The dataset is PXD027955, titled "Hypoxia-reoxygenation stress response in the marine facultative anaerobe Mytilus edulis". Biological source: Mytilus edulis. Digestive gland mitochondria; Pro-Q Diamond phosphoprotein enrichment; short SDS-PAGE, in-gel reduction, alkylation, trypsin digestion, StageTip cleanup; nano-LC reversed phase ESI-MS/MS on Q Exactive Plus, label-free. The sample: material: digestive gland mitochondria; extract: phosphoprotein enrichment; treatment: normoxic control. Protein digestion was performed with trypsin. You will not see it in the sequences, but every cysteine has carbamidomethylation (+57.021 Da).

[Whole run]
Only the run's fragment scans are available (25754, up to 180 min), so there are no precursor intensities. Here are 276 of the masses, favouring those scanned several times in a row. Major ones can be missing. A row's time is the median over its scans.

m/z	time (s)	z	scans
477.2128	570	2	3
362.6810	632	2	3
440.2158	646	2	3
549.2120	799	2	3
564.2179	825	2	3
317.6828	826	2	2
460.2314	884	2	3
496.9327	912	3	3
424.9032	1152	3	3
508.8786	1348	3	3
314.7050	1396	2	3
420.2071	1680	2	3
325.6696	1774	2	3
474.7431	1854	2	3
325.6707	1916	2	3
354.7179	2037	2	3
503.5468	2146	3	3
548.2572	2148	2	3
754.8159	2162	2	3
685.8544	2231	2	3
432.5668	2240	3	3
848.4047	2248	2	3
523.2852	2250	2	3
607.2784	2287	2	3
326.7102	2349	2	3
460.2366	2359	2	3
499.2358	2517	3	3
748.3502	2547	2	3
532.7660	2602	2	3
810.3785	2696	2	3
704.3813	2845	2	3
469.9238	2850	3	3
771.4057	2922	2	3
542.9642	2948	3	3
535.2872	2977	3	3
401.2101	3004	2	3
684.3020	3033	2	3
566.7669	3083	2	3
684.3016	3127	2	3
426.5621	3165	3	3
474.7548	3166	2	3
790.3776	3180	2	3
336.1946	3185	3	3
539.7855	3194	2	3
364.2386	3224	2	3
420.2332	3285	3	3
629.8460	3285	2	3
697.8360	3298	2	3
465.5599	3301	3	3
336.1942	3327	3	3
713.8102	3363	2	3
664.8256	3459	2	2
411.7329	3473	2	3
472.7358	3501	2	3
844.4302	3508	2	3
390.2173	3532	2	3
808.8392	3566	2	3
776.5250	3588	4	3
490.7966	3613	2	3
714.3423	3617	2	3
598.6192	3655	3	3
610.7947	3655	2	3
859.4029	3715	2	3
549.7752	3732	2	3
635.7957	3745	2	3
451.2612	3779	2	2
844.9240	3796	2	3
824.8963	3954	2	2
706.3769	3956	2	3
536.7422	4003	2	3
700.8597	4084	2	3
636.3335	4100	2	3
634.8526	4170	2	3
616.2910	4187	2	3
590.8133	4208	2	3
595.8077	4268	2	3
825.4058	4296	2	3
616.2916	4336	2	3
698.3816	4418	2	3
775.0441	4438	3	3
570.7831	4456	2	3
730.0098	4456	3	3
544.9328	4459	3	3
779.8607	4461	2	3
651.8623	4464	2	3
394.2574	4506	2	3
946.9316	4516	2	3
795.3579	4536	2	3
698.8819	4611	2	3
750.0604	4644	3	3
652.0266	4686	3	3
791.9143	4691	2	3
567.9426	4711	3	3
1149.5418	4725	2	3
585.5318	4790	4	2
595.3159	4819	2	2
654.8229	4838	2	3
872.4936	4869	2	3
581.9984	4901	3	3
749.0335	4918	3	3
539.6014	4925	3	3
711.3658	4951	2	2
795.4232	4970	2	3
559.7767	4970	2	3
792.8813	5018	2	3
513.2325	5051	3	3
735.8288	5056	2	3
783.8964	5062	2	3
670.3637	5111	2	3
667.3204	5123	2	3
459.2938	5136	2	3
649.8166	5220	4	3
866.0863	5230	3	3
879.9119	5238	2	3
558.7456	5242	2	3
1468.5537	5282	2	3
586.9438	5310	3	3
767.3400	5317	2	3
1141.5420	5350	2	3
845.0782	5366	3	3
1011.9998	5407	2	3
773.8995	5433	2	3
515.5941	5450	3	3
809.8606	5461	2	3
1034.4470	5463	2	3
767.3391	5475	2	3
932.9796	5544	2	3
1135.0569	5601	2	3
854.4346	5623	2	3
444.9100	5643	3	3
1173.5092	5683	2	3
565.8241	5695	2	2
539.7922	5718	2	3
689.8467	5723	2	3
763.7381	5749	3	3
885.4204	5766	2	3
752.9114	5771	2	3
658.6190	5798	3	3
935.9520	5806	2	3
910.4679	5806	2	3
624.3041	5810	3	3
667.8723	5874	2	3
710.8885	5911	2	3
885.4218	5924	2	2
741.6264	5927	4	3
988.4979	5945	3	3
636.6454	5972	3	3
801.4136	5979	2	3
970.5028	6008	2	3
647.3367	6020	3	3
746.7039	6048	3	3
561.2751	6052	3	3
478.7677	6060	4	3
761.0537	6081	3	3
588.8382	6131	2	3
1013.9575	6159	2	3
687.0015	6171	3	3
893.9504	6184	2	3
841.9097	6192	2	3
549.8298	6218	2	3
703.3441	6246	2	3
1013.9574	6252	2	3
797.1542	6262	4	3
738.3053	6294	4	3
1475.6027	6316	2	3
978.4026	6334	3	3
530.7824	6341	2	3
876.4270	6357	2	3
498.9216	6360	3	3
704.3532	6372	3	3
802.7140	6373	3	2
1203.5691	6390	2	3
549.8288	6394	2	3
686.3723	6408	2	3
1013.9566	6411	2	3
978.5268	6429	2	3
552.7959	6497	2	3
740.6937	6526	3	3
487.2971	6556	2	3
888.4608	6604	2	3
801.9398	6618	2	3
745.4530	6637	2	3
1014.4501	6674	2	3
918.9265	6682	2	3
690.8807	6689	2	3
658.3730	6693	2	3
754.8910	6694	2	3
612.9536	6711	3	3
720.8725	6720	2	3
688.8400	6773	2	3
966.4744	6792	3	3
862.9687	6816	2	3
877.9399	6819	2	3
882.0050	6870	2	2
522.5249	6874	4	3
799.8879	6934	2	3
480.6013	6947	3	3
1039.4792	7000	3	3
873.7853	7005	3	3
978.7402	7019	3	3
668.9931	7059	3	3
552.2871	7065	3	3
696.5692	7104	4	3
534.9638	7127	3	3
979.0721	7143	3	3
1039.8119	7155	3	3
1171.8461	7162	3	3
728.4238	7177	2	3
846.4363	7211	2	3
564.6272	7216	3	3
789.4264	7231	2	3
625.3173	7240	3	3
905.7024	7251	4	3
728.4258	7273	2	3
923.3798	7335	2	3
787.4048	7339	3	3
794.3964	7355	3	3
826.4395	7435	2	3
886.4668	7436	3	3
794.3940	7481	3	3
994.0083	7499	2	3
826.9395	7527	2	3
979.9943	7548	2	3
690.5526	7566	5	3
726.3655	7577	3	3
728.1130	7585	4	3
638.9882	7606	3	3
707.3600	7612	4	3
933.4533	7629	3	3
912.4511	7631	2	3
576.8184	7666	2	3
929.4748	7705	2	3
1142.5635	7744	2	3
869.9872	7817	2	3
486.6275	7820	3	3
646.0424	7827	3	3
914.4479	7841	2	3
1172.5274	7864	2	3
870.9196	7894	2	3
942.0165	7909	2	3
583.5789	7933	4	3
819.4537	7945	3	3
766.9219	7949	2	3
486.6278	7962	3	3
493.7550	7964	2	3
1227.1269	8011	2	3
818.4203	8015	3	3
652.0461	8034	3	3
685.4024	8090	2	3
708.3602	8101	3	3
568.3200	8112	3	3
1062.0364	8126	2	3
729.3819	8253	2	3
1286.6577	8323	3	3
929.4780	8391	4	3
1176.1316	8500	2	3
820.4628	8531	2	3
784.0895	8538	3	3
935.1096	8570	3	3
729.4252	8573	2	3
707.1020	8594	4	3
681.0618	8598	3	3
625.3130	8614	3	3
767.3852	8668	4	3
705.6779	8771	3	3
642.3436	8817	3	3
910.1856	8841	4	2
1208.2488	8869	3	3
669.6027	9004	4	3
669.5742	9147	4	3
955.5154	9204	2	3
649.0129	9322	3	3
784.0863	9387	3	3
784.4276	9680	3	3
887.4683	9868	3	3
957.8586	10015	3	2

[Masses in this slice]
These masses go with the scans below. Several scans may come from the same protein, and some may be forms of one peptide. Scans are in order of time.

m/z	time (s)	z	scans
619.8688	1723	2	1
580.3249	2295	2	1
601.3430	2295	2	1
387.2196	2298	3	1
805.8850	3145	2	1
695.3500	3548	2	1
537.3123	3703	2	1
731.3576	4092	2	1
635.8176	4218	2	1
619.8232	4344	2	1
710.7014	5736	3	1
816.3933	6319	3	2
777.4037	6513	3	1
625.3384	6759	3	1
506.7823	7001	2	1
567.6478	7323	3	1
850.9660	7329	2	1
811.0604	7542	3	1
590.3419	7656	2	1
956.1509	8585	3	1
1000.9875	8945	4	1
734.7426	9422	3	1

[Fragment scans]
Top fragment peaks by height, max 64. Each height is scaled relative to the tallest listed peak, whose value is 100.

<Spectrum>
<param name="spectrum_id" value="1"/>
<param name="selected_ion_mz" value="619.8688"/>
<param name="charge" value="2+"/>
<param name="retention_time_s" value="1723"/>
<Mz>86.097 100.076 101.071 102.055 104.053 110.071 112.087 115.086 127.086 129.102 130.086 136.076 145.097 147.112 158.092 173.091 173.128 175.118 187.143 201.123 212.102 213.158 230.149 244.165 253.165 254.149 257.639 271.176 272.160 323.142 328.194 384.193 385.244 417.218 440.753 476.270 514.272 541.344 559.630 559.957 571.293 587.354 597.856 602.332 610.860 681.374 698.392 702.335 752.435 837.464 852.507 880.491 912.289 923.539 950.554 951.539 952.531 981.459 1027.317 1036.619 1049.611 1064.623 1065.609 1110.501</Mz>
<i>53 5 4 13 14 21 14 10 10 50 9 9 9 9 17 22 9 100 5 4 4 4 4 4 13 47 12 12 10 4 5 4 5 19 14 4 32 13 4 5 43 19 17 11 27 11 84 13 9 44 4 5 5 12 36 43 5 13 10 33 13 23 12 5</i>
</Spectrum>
Likeliest peptide: ATVIRPNQAIR
Probability: 99%
Peak annotations:
L/I immonium 86.097
Q immonium 101.071
R-NH3 immonium 112.087
a2 145.097
y1-NH3 158.092
b2 173.091
internal TV-CO 173.128
y1 175.118
internal TV 201.123
internal PN 212.102
internal VI 213.158
a3 244.165
b3-H2O 254.149
b5++ 271.176
b3 272.160
b4 385.244
b8++ 440.753
b9++ 476.270
b5 541.344
p-H2O++ 610.860
y6 698.392
b7 752.435
y7-NH3 837.464
a8 852.507
b8 880.491
a9 923.539
y8-NH3 950.554
b9 951.539
a10 1036.619
y9-NH3 1049.611
b10 1064.623

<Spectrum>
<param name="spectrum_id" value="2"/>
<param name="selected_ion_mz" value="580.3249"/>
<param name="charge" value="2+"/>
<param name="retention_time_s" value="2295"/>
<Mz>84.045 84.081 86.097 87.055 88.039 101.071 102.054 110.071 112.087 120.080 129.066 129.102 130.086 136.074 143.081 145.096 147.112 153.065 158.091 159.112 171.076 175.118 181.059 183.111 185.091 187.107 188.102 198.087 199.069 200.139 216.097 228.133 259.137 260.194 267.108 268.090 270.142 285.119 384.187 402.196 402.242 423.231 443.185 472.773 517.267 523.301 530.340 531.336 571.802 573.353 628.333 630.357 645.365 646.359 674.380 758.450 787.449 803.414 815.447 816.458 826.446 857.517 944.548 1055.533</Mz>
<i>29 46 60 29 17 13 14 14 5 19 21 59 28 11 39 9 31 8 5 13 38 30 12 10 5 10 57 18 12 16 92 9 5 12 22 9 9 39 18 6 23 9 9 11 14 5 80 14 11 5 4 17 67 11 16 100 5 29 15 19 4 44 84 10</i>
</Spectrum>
Likeliest peptide: NTSVLDGGLRK
Probability: 99%
Peak annotations:
K-NH3 immonium 84.081
L/I immonium 86.097
a1 87.055
D immonium 88.039
R-NH3 immonium 112.087
y1-H2O 129.102
y1-NH3 130.086
y1 147.112
internal SV-CO 159.112
internal SV 187.107
a2 188.102
b2-H2O 198.087
b2-NH3 199.069
b2 216.097
internal GGL 228.133
b3-H2O 285.119
b4-H2O 384.187
b4 402.196
y9++ 472.773
y10++ 523.301
y5 530.340
y6-NH3 628.333
y6 645.365
y7 758.450
y8 857.517
y9 944.548

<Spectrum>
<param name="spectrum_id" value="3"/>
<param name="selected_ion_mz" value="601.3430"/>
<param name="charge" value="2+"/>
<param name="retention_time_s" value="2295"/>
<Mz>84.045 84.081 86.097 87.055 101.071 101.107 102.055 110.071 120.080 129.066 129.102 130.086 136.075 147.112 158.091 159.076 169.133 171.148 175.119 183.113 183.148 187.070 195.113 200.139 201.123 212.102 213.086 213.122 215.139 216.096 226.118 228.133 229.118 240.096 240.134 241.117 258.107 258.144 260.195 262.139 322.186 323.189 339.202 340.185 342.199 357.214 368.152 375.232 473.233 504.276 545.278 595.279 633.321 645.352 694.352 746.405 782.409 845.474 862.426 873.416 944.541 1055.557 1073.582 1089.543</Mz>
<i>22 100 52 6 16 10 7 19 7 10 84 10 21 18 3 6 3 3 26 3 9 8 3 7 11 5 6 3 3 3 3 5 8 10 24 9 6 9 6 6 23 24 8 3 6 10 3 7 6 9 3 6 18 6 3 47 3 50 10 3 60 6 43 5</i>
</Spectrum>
Likeliest peptide: KEVVIEETVR
Probability: 99%
Peak annotations:
E-H2O immonium 84.045
K-NH3 immonium 84.081
L/I immonium 86.097
a1 101.107
E immonium 102.055
y1-NH3 158.091
y1 175.119
internal TV-H2O 183.113
internal TV 201.123
internal EV 229.118
b2-H2O 240.134
b2-NH3 241.117
b2 258.144
b3-H2O 339.202
b3-NH3 340.185
internal VIE 342.199
b3 357.214
y3 375.232
y4 504.276
y5 633.321
y6 746.405
y7 845.474
y8 944.541
y9 1073.582

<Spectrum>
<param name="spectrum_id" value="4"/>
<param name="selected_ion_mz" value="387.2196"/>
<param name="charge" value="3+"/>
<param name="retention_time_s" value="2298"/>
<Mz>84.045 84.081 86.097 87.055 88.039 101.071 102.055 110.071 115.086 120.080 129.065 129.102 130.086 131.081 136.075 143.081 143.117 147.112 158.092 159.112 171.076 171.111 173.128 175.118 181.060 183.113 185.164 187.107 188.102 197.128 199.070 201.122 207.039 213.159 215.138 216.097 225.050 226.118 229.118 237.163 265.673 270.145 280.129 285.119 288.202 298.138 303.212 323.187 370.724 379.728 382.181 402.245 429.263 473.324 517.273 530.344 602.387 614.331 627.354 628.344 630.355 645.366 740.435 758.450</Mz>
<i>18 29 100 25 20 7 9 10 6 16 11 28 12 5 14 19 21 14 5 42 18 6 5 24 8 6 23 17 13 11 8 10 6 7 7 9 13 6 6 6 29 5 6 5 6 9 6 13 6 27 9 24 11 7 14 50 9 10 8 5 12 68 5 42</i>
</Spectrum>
Same neutral mass as scan 2, at another charge and at about the same time. Recurring here: scan 2's b2, y1, y5, y6 and y7.
Likeliest peptide: NTSVLDGGLRK
Probability: 99%
Peak annotations:
K-NH3 immonium 84.081
L/I immonium 86.097
a1 87.055
D immonium 88.039
y1-H2O 129.102
y1-NH3 130.086
internal GL-CO 143.117
y1 147.112
internal SV-CO 159.112
internal GL 171.111
internal VL-CO 185.164
internal SV 187.107
a2 188.102
b2-NH3 199.070
internal LD-CO 201.122
internal VL 213.159
b2 216.097
internal LD 229.118
y4++ 237.163
y5++ 265.673
b3-H2O 285.119
y2 303.212
y6++ 323.187
y7-H2O++ 370.724
y7++ 379.728
y8++ 429.263
y4 473.324
y5 530.344
y6-H2O 627.354
y6-NH3 628.344
y6 645.366
y7-H2O 740.435
y7 758.450

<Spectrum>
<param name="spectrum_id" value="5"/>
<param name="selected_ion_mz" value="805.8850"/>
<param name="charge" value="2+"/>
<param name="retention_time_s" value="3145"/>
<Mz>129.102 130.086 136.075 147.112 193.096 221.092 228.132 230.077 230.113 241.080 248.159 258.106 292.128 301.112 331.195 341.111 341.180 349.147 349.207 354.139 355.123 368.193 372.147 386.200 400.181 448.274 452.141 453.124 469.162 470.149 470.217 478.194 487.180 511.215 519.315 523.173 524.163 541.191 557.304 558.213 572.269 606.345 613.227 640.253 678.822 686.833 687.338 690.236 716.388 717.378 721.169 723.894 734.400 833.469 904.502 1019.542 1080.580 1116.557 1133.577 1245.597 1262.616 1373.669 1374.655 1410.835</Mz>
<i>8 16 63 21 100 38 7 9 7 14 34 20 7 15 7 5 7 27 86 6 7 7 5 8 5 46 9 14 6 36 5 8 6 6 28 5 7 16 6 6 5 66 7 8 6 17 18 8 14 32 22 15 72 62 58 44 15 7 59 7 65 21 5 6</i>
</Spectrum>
Likeliest peptide: GYQENDAVQSAVTTK
Probability: 99%
Peak annotations:
y1-H2O 129.102
y1-NH3 130.086
Y immonium 136.075
y1 147.112
a2 193.096
b2 221.092
internal VQ 228.132
internal ND 230.077
internal QE-CO 230.113
y2 248.159
internal QE 258.106
internal YQ 292.128
internal NDA 301.112
y3-H2O 331.195
b3 349.147
y3 349.207
internal QEN-H2O 354.139
internal QEN 372.147
internal AVQS 386.200
internal NDAV 400.181
y4 448.274
b4 478.194
internal QEND 487.180
y5 519.315
y6 606.345
y13-H2O++ 686.833
y13-NH3++ 687.338
b6-NH3 690.236
y7-H2O 716.388
y7-NH3 717.378
y7 734.400
y8 833.469
y9 904.502
y10 1019.542
y11-NH3 1116.557
y11 1133.577
y12-NH3 1245.597
y12 1262.616

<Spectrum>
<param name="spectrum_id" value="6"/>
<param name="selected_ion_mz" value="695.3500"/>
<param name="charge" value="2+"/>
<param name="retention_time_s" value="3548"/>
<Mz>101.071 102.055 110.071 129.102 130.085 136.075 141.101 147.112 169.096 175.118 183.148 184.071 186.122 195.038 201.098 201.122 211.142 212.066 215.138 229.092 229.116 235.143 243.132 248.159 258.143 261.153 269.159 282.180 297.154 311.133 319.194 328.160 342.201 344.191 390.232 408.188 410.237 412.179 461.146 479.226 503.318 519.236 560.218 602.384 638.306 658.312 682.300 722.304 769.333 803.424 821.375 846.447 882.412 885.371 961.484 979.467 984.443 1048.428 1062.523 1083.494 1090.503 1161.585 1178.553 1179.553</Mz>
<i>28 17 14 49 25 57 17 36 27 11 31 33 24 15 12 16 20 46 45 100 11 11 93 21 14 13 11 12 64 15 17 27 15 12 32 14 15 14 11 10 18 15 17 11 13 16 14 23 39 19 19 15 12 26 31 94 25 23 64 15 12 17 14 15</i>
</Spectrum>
Likeliest peptide: NNVTDDEVIAATK
Probability: 99%
Peak annotations:
E immonium 102.055
y1-H2O 129.102
y1-NH3 130.085
y1 147.112
a2 201.098
b2-NH3 212.066
b2 229.092
y2 248.159
b3-NH3 311.133
y3 319.194
b3 328.160
internal EVI 342.201
y4 390.232
b4-NH3 412.179
internal TDDE 461.146
y5 503.318
y6 602.384
y8 846.447
y9 961.484
y10 1062.523
y11 1161.585
Probable co-eluting peptide: IPAQPISYGDAEK, 2+, precursor 694.85. Ions: b2 211.142, b3 282.180, b4 410.237, y5 519.236, y6 682.300, y7 769.333, y8 882.412, y9 979.467

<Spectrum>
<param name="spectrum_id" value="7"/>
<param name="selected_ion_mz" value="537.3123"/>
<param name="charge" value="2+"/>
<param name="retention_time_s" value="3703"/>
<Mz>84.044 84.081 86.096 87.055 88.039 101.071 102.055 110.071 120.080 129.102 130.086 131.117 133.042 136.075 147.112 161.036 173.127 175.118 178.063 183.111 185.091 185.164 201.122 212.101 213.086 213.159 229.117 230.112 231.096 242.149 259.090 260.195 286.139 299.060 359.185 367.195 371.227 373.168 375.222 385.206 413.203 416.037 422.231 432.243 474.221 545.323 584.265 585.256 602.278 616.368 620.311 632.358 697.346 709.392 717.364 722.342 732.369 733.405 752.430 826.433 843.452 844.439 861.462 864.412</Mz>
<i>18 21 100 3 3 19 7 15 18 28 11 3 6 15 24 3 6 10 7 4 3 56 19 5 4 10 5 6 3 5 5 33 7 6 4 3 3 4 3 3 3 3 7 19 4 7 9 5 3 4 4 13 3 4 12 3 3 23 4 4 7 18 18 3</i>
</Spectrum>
Likeliest peptide: VIQTSIGDIK
Probability: 99%
Peak annotations:
Q-NH3 immonium 84.044
K-NH3 immonium 84.081
L/I immonium 86.096
D immonium 88.039
Q immonium 101.071
y1-H2O 129.102
y1-NH3 130.086
y1 147.112
internal SI-CO 173.127
internal SI-H2O 183.111
a2 185.164
internal SI 201.122
internal QT-H2O 212.101
b2 213.159
internal DI 229.117
internal QT 230.112
internal IQ 242.149
y2 260.195
internal IGD 286.139
internal SIGD 373.168
y3 375.222
y8-H2O++ 422.231
y4 432.243
y5 545.323
y6 632.358
y7 733.405
y8-H2O 843.452
y8-NH3 844.439
y8 861.462

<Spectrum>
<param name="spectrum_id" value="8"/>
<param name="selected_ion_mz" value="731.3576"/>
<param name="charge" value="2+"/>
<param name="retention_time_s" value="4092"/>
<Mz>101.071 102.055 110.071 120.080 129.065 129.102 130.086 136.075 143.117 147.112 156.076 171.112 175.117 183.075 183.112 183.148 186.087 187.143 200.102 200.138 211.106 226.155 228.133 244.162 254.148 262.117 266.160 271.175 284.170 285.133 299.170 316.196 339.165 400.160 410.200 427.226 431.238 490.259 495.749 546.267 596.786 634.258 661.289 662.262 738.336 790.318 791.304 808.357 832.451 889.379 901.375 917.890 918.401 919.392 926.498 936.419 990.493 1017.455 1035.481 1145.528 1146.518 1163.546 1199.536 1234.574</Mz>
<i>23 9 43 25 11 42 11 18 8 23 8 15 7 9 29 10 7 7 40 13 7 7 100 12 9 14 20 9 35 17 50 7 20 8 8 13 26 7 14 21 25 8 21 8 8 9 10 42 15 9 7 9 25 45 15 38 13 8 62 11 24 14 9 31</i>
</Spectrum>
Likeliest peptide: GAVAQVQFDDFHK
Probability: 99%
Peak annotations:
a2 101.071
H immonium 110.071
F immonium 120.080
b2 129.065
y1-H2O 129.102
y1-NH3 130.086
internal AV-CO 143.117
y1 147.112
internal AV 171.112
internal AQ 200.102
a3 200.138
b3 228.133
y2-H2O 266.160
a4 271.175
y2 284.170
internal FH 285.133
b4 299.170
internal DFH 400.160
b5-NH3 410.200
b5 427.226
y3 431.238
y4 546.267
y5 661.289
y6 808.357
y7-H2O 918.401
y7-NH3 919.392
y7 936.419
y8 1035.481
y9-H2O 1145.528
y9-NH3 1146.518
y9 1163.546
y10 1234.574

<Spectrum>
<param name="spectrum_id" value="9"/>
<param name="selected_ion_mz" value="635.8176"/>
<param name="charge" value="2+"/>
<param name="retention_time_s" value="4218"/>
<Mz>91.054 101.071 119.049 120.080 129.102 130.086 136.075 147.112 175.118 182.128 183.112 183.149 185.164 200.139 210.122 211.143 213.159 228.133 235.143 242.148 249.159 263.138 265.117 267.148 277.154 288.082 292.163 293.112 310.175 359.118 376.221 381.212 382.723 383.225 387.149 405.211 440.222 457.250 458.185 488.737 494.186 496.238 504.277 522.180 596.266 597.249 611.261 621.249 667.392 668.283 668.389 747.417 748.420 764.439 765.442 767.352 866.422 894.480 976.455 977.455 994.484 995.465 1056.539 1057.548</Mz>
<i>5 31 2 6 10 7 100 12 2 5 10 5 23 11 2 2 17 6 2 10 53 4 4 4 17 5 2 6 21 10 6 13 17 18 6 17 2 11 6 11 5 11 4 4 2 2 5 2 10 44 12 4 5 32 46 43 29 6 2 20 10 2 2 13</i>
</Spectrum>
Likeliest peptide: YLQVVGDDAYK
Probability: 99%
Peak annotations:
Q immonium 101.071
y1-H2O 129.102
y1-NH3 130.086
Y immonium 136.075
y1 147.112
internal QV-CO 200.139
internal QV 228.133
internal LQ 242.148
a2 249.159
b2 277.154
internal GDD 288.082
y2-H2O 292.163
y2 310.175
internal GDDA 359.118
y3 381.212
internal VGDD 387.149
b3 405.211
y9-H2O++ 488.737
y4 496.238
b4 504.277
y5 611.261
y6 668.283
y7 767.352
y8 866.422
y9-NH3 977.455
y9 994.484

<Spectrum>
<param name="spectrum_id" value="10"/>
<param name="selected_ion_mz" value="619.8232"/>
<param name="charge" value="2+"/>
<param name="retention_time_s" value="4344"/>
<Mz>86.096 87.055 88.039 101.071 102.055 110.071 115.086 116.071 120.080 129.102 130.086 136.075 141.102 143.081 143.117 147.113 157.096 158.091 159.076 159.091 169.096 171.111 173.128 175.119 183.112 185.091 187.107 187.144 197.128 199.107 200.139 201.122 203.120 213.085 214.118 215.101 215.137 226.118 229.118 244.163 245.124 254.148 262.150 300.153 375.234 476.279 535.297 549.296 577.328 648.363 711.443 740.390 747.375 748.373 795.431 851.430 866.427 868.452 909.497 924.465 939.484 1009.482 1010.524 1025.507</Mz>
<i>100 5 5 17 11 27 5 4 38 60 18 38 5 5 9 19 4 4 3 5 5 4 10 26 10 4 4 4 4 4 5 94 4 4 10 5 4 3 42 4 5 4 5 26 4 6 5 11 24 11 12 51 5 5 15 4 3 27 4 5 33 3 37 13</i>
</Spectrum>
Likeliest peptide: DIAAQYTTISR
Probability: 99%
Peak annotations:
L/I immonium 86.096
a1 88.039
Q immonium 101.071
internal AA-CO 115.086
Y immonium 136.075
internal AA 143.081
y1-NH3 158.091
y1 175.119
internal TI-CO 187.144
internal TI-H2O 197.128
a2 201.122
internal TI 215.137
b2 229.118
y2-NH3 245.124
y2 262.150
b3 300.153
y3 375.234
y4 476.279
y5 577.328
y6 740.390
y7-NH3 851.430
y7 868.452
y8 939.484
y9 1010.524

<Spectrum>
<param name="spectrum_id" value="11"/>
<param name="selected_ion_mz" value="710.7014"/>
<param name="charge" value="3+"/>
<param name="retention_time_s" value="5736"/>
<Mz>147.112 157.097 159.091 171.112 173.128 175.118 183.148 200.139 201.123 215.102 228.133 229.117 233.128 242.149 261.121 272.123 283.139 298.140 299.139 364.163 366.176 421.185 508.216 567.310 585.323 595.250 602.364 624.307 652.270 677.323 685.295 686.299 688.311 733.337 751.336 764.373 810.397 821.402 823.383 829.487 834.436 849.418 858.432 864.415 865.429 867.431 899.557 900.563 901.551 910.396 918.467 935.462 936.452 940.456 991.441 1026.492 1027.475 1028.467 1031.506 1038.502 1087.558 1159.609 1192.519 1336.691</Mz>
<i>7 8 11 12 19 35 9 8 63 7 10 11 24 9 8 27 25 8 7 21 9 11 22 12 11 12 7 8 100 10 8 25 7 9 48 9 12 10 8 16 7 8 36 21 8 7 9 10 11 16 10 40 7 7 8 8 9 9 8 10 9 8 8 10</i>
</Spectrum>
Likeliest peptide: GVDLTVQPGQTVALVGSSGCGK
Probability: 99%
Peak annotations:
y1 147.112
b2 157.097
b3 272.123
internal QPG 283.139
y3 364.163
y4 421.185
y5 508.216
b6-H2O 567.310
b6 585.323
y6 595.250
y7 652.270
y8 751.336
y16-H2O++ 764.373
y9 864.415
y10 935.462

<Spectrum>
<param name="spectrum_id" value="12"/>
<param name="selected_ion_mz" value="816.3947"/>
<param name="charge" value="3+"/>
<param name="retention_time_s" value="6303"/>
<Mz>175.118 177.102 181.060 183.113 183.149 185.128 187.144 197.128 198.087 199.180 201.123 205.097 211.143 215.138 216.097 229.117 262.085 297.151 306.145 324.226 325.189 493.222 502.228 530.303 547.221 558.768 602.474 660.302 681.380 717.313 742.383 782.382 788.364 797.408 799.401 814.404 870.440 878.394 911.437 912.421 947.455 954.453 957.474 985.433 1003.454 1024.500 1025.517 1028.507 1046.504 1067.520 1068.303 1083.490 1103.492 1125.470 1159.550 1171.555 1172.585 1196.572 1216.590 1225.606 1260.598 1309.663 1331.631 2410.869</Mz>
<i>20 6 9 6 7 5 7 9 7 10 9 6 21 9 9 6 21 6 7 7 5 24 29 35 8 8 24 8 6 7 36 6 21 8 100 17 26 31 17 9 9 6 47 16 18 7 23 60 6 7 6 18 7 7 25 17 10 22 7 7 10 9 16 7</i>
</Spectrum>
Likeliest peptide: NM[+15.9949]VDAIGANTLATMASAGPDQQVR
Probability: 99%
Peak annotations:
y1 175.118
internal AI 185.128
internal TL-CO 187.144
internal TL-H2O 197.128
b2-CH4SO 198.087
internal TL 215.138
internal NT 216.097
b2 262.085
y4 530.303
b5 547.221
b6 660.302
b7 717.313
y6 742.383
y7-NH3 782.382
b8 788.364
y7 799.401
y8 870.440
y9 957.474
b10-H2O 985.433
b10 1003.454
y10 1028.507
y11 1159.550
y12 1260.598
y13 1331.631

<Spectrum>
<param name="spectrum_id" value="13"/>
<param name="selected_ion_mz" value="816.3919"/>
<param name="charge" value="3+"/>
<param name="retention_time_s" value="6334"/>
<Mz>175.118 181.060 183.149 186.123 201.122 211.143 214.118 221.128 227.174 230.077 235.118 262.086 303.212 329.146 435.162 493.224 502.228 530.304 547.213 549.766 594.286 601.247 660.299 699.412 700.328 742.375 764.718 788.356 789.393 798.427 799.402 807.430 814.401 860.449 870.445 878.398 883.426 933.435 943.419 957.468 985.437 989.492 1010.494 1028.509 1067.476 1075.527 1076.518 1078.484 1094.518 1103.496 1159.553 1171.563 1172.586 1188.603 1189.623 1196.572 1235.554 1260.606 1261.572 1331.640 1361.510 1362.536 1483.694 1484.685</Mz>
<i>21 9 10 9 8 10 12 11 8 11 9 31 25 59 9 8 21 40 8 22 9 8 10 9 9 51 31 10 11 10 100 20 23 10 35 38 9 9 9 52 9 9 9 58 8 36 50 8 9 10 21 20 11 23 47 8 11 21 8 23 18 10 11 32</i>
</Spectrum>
The same precursor as scan 12. Shared peaks include that scan's y6, y7, y8, y9, y10, y11, y12 and y13.
Likeliest peptide: NM[+15.9949]VDAIGANTLATMASAGPDQQVR
Probability: 99%
Peak annotations:
y1 175.118
b2 262.086
y4 530.304
b5 547.213
b6 660.299
y6 742.375
b8 788.356
y7 799.402
y8 870.445
y9 957.468
b10-H2O 985.437
y10-H2O 1010.494
y10 1028.509
y11 1159.553
y12 1260.606
y13 1331.640

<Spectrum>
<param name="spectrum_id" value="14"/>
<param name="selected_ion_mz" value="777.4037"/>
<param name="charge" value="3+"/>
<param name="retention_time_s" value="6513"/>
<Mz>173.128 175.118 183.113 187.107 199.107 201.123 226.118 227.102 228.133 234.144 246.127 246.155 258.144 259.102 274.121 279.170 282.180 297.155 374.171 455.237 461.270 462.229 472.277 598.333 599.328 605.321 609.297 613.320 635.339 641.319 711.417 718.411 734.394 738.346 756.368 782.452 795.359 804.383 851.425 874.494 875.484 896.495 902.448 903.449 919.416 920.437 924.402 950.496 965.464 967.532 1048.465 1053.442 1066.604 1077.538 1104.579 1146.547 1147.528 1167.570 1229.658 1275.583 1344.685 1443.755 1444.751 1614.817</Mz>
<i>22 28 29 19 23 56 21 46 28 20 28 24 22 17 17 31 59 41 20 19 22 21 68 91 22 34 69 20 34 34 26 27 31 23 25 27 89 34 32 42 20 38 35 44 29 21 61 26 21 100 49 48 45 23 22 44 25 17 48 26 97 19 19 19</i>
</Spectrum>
Likeliest peptide: ISVAGVTSGN[+0.9840]VDYVANAIHQVSK
Probability: 45%
Close rivals: ISVAGVTSGNVDYVANAIHQVSK picked at isotope +1 (5%); something unlisted (50%)
Peak annotations under the best match:
a2 173.128
b2-H2O 183.113
b2 201.123
internal VAG 228.133
y2 234.144
internal SVA 258.144
b3-H2O 282.180
y4 461.270
y5 598.333
y6 711.417
y7 782.452
y8 896.495
y17++ 902.448
y9-NH3 950.496
y9 967.532
y10 1066.604
y11 1229.658
y12 1344.685
y13 1443.755
y13 13C 1444.751

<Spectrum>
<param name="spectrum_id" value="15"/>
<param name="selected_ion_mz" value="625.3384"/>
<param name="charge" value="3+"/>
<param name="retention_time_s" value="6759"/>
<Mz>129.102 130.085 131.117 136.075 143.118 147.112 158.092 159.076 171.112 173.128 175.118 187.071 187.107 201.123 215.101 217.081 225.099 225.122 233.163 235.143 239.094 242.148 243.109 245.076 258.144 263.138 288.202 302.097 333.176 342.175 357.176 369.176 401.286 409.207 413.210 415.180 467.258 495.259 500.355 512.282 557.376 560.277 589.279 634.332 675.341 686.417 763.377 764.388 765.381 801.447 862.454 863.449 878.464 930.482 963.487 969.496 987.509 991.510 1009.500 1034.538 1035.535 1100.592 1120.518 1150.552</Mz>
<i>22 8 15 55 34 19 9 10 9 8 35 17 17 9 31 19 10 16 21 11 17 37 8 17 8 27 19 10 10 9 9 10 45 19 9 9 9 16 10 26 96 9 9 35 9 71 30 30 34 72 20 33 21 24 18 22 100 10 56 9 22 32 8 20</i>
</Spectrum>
Likeliest peptide: GIQNVYVLGEDEGVILR
Probability: 99%
Peak annotations:
Y immonium 136.075
a2 143.118
y1-NH3 158.092
internal GE-CO 159.076
b2 171.112
y1 175.118
internal GE 187.071
internal ED-CO 217.081
internal VY-CO 235.143
internal IQ 242.148
internal QN 243.109
internal ED 245.076
internal VY 263.138
y2 288.202
internal GED 302.097
internal QNV 342.175
y3 401.286
b4 413.210
internal LGED 415.180
b5-NH3 495.259
y4 500.355
b5 512.282
y5 557.376
b6 675.341
y6 686.417
y7 801.447
y8 930.482
y9-H2O 969.496
y9 987.509
y10 1100.592

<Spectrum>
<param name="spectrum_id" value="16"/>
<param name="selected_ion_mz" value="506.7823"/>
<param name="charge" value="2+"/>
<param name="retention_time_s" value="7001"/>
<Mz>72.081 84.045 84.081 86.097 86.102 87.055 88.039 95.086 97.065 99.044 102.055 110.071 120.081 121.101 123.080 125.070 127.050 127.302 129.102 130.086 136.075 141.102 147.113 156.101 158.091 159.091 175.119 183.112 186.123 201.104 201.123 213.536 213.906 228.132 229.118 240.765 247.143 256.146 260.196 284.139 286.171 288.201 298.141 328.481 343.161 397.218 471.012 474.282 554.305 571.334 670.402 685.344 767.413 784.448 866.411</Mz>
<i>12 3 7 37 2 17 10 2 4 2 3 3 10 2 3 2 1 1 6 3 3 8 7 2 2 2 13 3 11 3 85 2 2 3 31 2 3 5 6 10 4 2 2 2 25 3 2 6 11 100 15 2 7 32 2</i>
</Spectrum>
Likeliest peptide: DLNVPWLR
Probability: 99%
Peak annotations:
V immonium 72.081
L/I immonium 86.097
N immonium 87.055
a1 88.039
y1-NH3 158.091
W immonium 159.091
y1 175.119
a2 201.123
internal LN 228.132
b2 229.118
internal PW-CO 256.146
internal PW 284.139
y4++ 286.171
y2 288.201
b3 343.161
y3 474.282
y4-NH3 554.305
y4 571.334
y5 670.402
y6-NH3 767.413
y6 784.448

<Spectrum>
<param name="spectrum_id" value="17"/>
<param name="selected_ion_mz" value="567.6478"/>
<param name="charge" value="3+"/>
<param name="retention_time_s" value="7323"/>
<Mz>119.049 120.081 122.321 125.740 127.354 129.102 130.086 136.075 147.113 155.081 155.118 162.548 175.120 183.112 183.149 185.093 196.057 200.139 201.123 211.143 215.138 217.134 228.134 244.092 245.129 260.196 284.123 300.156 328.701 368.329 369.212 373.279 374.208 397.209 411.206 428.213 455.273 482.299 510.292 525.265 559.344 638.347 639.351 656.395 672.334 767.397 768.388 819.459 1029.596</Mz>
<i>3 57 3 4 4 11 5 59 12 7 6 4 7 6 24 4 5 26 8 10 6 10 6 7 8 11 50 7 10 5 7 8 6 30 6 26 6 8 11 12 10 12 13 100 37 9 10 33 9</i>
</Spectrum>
Likeliest peptide: LAQDPFPLYPGEILK
Probability: 99%
Peak annotations:
F immonium 120.081
y1-H2O 129.102
y1-NH3 130.086
Y immonium 136.075
y1 147.113
internal PG 155.081
internal PL-CO 183.149
internal PL 211.143
internal PF-CO 217.134
internal QD 244.092
internal PF 245.129
y2 260.196
internal PGE 284.123
internal GEI 300.156
y6++ 328.701
y3 373.279
internal PLY 374.208
internal PGEI 397.209
b4 428.213
internal PGEIL 510.292
b5 525.265
y5 559.344
y6 656.395
b6 672.334
y7 819.459
y9 1029.596

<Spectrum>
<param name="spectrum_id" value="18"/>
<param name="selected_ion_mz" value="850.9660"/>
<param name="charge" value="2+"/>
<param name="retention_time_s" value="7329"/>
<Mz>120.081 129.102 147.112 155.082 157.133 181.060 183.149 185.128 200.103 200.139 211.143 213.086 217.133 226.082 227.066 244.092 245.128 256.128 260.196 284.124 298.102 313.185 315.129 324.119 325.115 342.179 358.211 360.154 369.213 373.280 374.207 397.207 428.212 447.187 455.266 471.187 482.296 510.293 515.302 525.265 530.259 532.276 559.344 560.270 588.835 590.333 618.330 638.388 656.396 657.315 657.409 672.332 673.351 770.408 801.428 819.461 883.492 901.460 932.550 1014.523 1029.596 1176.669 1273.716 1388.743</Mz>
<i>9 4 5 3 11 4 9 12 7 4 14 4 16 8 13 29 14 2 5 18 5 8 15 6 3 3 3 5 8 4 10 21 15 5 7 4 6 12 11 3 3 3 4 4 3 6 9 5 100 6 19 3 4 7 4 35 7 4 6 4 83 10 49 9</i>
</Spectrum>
Same neutral mass as scan 17, in a different charge state and at about the same time. Recurring here: that scan's b6, y1, y2, y3, y5, y6, y7 and y9.
Likeliest peptide: LAQDPFPLYPGEILK
Probability: 99%
Peak annotations:
F immonium 120.081
y1-H2O 129.102
y1 147.112
internal PG 155.082
a2 157.133
internal PL-CO 183.149
b2 185.128
internal AQ 200.103
internal PL 211.143
internal DP 213.086
internal PF-CO 217.133
internal QD 244.092
internal PF 245.128
y2 260.196
internal PGE 284.124
b3 313.185
internal AQD 315.129
internal PFP 342.179
internal FPL 358.211
internal DPF 360.154
y3 373.280
internal PLY 374.207
internal PGEI 397.207
b4 428.212
internal YPGE 447.187
internal PFPL 455.266
internal PGEIL 510.293
y9++ 515.302
b5 525.265
y5 559.344
y10++ 588.835
internal PFPLY 618.330
y6-H2O 638.388
y6 656.396
b6 672.332
y7 819.461
y8 932.550
y9 1029.596
y10 1176.669
y11 1273.716
y12 1388.743

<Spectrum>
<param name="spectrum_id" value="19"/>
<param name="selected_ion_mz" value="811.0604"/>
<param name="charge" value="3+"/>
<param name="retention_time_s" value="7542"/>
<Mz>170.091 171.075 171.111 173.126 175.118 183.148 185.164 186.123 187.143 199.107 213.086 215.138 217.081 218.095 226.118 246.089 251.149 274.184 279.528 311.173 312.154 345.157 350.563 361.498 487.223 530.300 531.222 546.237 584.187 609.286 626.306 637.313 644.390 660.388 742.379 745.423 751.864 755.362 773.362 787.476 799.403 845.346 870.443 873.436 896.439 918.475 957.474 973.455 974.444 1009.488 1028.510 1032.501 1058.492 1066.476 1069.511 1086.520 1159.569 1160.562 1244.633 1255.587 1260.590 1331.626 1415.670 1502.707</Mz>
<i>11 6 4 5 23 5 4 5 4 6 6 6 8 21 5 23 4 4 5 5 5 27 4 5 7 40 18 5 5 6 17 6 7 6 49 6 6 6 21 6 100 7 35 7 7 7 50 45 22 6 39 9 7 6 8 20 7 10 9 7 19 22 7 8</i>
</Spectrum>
Compared with scan 13, the neutral mass is about 15.99 Da lighter. Shared peaks include scan 13's y4, y6, y7, y8, y9, y10, y12 and y13. Shifted by that mass: scan 13's b2 to 246.089, b5 to 531.222.
Likeliest peptide: NMVDAIGANTLATMASAGPDQQVR
Probability: 99%
Peak annotations:
internal IG 171.111
y1 175.118
internal TL-CO 187.143
internal PD 213.086
internal TL 215.138
a2 218.095
internal AGP 226.118
b2 246.089
y2 274.184
b3 345.157
y4 530.300
b5 531.222
y6 742.379
y7 799.403
y8 870.443
y9 957.474
y10 1028.510
b13-NH3 1255.587
y12 1260.590
y13 1331.626

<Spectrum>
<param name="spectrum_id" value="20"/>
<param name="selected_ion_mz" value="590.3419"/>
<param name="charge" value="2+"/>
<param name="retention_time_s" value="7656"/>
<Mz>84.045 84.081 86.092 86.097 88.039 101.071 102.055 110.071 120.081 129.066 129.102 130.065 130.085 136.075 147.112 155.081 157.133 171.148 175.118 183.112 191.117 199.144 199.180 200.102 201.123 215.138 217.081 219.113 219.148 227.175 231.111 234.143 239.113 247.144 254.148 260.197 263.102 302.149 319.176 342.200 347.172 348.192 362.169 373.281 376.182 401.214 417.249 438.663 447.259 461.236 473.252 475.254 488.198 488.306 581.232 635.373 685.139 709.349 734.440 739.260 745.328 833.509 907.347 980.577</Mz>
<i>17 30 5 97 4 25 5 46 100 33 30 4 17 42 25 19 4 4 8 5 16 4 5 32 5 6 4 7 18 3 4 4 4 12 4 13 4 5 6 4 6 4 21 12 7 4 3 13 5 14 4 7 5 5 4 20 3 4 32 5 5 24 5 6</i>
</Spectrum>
Likeliest peptide: GAAFVVFDIIK
Probability: 99%
Peak annotations:
K-NH3 immonium 84.081
L/I immonium 86.097
D immonium 88.039
a2 101.071
F immonium 120.081
b2 129.066
y1-H2O 129.102
y1-NH3 130.085
y1 147.112
internal VV-CO 171.148
internal AF-CO 191.117
internal VV 199.144
internal II-CO 199.180
b3 200.102
internal AF 219.113
internal FV-CO 219.148
internal II 227.175
internal FV 247.144
y2 260.197
internal FD 263.102
a4 319.176
internal DII 342.200
b4 347.172
internal VFD 362.169
y3 373.281
internal FDI 376.182
internal AFVV 417.249
internal VVFD 461.236
internal VFDI 475.254
y4 488.306
y5 635.373
y6 734.440
y7 833.509
y8 980.577

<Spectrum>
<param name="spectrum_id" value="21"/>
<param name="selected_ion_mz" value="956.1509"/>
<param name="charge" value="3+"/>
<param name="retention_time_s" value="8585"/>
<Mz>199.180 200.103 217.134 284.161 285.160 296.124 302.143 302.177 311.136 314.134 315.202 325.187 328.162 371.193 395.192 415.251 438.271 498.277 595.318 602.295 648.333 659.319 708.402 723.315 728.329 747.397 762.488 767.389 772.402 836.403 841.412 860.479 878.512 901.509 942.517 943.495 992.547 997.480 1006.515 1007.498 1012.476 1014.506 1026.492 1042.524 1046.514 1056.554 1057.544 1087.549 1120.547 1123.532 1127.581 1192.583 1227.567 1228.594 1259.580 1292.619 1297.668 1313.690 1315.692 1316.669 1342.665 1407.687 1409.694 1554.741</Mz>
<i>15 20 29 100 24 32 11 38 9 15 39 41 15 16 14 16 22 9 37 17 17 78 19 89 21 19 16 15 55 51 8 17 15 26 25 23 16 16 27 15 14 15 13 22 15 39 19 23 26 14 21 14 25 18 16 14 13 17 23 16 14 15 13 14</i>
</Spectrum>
Likeliest peptide: STLITDGSTPINLFNTANGLIGGM[+15.9949]M[+15.9949]PAK
Probability: 90%
Peak annotations:
b3-H2O 284.161
b3 302.177
y3 315.202
internal PIN 325.187
b4 415.251
internal PINL 438.271
y6-CH4SO 602.295
y7-CH4SO 659.319
y7 723.315
y8-CH4SO 772.402
y8 836.403
y10 1006.515
y20++ 1046.514
y11-CH4SO 1056.554
y11 1120.547
y12-CH4SO 1127.581
y13 1292.619
b13 1313.690

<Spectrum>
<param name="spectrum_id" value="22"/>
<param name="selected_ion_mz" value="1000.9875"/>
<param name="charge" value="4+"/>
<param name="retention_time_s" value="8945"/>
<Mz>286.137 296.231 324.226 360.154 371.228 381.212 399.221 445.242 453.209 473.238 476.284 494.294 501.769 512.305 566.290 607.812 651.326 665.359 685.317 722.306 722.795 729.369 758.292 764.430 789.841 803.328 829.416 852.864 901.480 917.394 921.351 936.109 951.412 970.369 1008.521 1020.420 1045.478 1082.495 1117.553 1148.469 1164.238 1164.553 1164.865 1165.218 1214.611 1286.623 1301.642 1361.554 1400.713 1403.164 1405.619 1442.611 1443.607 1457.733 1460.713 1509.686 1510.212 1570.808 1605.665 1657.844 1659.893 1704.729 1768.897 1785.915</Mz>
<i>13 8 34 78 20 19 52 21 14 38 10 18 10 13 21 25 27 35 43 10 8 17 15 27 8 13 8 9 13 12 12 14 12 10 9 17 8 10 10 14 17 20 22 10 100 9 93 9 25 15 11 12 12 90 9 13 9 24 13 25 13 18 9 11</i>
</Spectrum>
Likeliest peptide: STPLIPFDLPDPHCFTDYVQSLGVSPDTHVVLYDR
Probability: 99%
Peak annotations:
b3 286.137
internal PLI 324.226
internal PFD 360.154
a4 371.228
b4-H2O 381.212
b4 399.221
y3 453.209
internal IPFD 473.238
b5-H2O 494.294
y8++ 501.769
b5 512.305
y4 566.290
y10++ 607.812
y11++ 651.326
y5 665.359
internal PFDLPD 685.317
y13++ 729.369
internal PHCFTD 758.292
y6 764.430
y7 901.480
y28+++ 1082.495
y9 1117.553
y10 1214.611
y11 1301.642
y12 1400.713
y24++ 1403.164
y13 1457.733
y14 1570.808
y15 1657.844
y16-NH3 1768.897
y16 1785.915

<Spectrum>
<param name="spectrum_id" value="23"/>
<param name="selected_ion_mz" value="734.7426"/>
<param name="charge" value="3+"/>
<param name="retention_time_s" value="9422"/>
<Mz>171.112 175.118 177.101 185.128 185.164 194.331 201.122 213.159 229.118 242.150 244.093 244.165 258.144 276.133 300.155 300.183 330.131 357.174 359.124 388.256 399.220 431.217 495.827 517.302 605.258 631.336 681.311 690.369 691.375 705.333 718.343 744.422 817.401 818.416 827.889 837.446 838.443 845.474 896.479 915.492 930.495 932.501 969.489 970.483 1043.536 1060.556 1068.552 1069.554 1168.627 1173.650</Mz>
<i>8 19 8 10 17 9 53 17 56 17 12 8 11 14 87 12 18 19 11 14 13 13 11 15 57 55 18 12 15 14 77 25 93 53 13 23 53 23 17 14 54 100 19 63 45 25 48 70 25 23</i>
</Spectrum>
Likeliest peptide: AGFEEAIVIVLQSTLNEIQK
Probability: 99%
Peak annotations:
internal AI 185.128
internal IV-CO 185.164
internal IV 213.159
internal LQ 242.150
internal NE 244.093
y2-NH3 258.144
b3 276.133
internal EEA 330.131
internal LNE 357.174
y3 388.256
y4 517.302
b6 605.258
y5 631.336
b7 718.343
y6 744.422
b8 817.401
y7 845.474
y8-NH3 915.492
b9 930.495
y8 932.501
y9-NH3 1043.536
y9 1060.556
y10 1173.650

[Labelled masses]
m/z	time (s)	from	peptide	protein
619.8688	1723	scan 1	ATVIRPNQAIR	Major vault protein (A0A8S3PP89)
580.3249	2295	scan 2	NTSVLDGGLRK	TST (A0A8S3TKD5)
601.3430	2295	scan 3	KEVVIEETVR	Major vault protein (A0A8S3PP89)
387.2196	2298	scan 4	NTSVLDGGLRK	TST (A0A8S3TKD5)
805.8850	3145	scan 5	GYQENDAVQSAVTTK	P2RX4 (A0A8S3U425)
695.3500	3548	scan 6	NNVTDDEVIAATK	ABCB1 (A0A8S3TG91)
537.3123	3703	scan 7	VIQTSIGDIK	TST (A0A8S3TKD5)
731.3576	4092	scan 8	GAVAQVQFDDFHK	Major vault protein (A0A8S3PP89)
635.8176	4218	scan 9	YLQVVGDDAYK	P2RX4 (A0A8S3U425)
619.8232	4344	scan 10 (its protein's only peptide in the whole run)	DIAAQYTTISR	SGSH (A0A8S3SX91) (rests on one peptide)
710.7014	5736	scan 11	GVDLTVQPGQTVALVGSSGCGK	ABCB1 (A0A8S3TG91)
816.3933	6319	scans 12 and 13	NM[+15.9949]VDAIGANTLATMASAGPDQQVR	Major vault protein (A0A8S3PP89)
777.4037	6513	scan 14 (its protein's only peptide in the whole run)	ISVAGVTSGN[+0.9840]VDYVANAIHQVSK (only a guess)	Aspartate aminotransferase (A0A8S3R3X9), if the peptide is right (rests on one peptide)
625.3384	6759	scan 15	GIQNVYVLGEDEGVILR	Major vault protein (A0A8S3PP89)
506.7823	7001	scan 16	DLNVPWLR	ABCB1 (A0A8S3TG91)
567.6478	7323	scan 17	LAQDPFPLYPGEILK	Major vault protein (A0A8S3PP89)
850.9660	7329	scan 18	LAQDPFPLYPGEILK	Major vault protein (A0A8S3PP89)
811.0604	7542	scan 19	NMVDAIGANTLATMASAGPDQQVR	Major vault protein (A0A8S3PP89)
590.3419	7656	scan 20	GAAFVVFDIIK	ABCB1 (A0A8S3TG91)
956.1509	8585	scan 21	STLITDGSTPINLFNTANGLIGGM[+15.9949]M[+15.9949]PAK	Major vault protein (A0A8S3PP89)
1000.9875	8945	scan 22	STPLIPFDLPDPHCFTDYVQSLGVSPDTHVVLYDR	TST (A0A8S3TKD5)
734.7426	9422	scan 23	AGFEEAIVIVLQSTLNEIQK	Translation initiation factor eIF2B subunit gamma (A0A8S3R8L8)

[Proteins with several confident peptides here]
- Scans 1, 3, 8, 12, 13, 15, 17, 18, 19 and 21: 7 peptides of Major vault protein (MEDL_1285, A0A8S3PP89). These scans cover residues 120-134, 183-203, 347-363, 578-590, 784-807 and 816-843 of its 854 residues.
- Scans 2, 4, 7 and 22: 3 peptides of TST (MEDL_46902, A0A8S3TKD5). These scans cover residues 72-106, 126-136 and 194-203 of its 286 residues.
- Scans 5 and 9: 2 peptides of P2RX4 (MEDL_50704, A0A8S3U425). These scans cover residues 53-67 and 376-386 of its 408 residues.
- Scans 6, 11, 16 and 20: 4 peptides of ABCB1 (MEDL_43355, A0A8S3TG91). These scans cover residues 440-450, 492-513, 573-585 and 1186-1193 of its 1361 residues.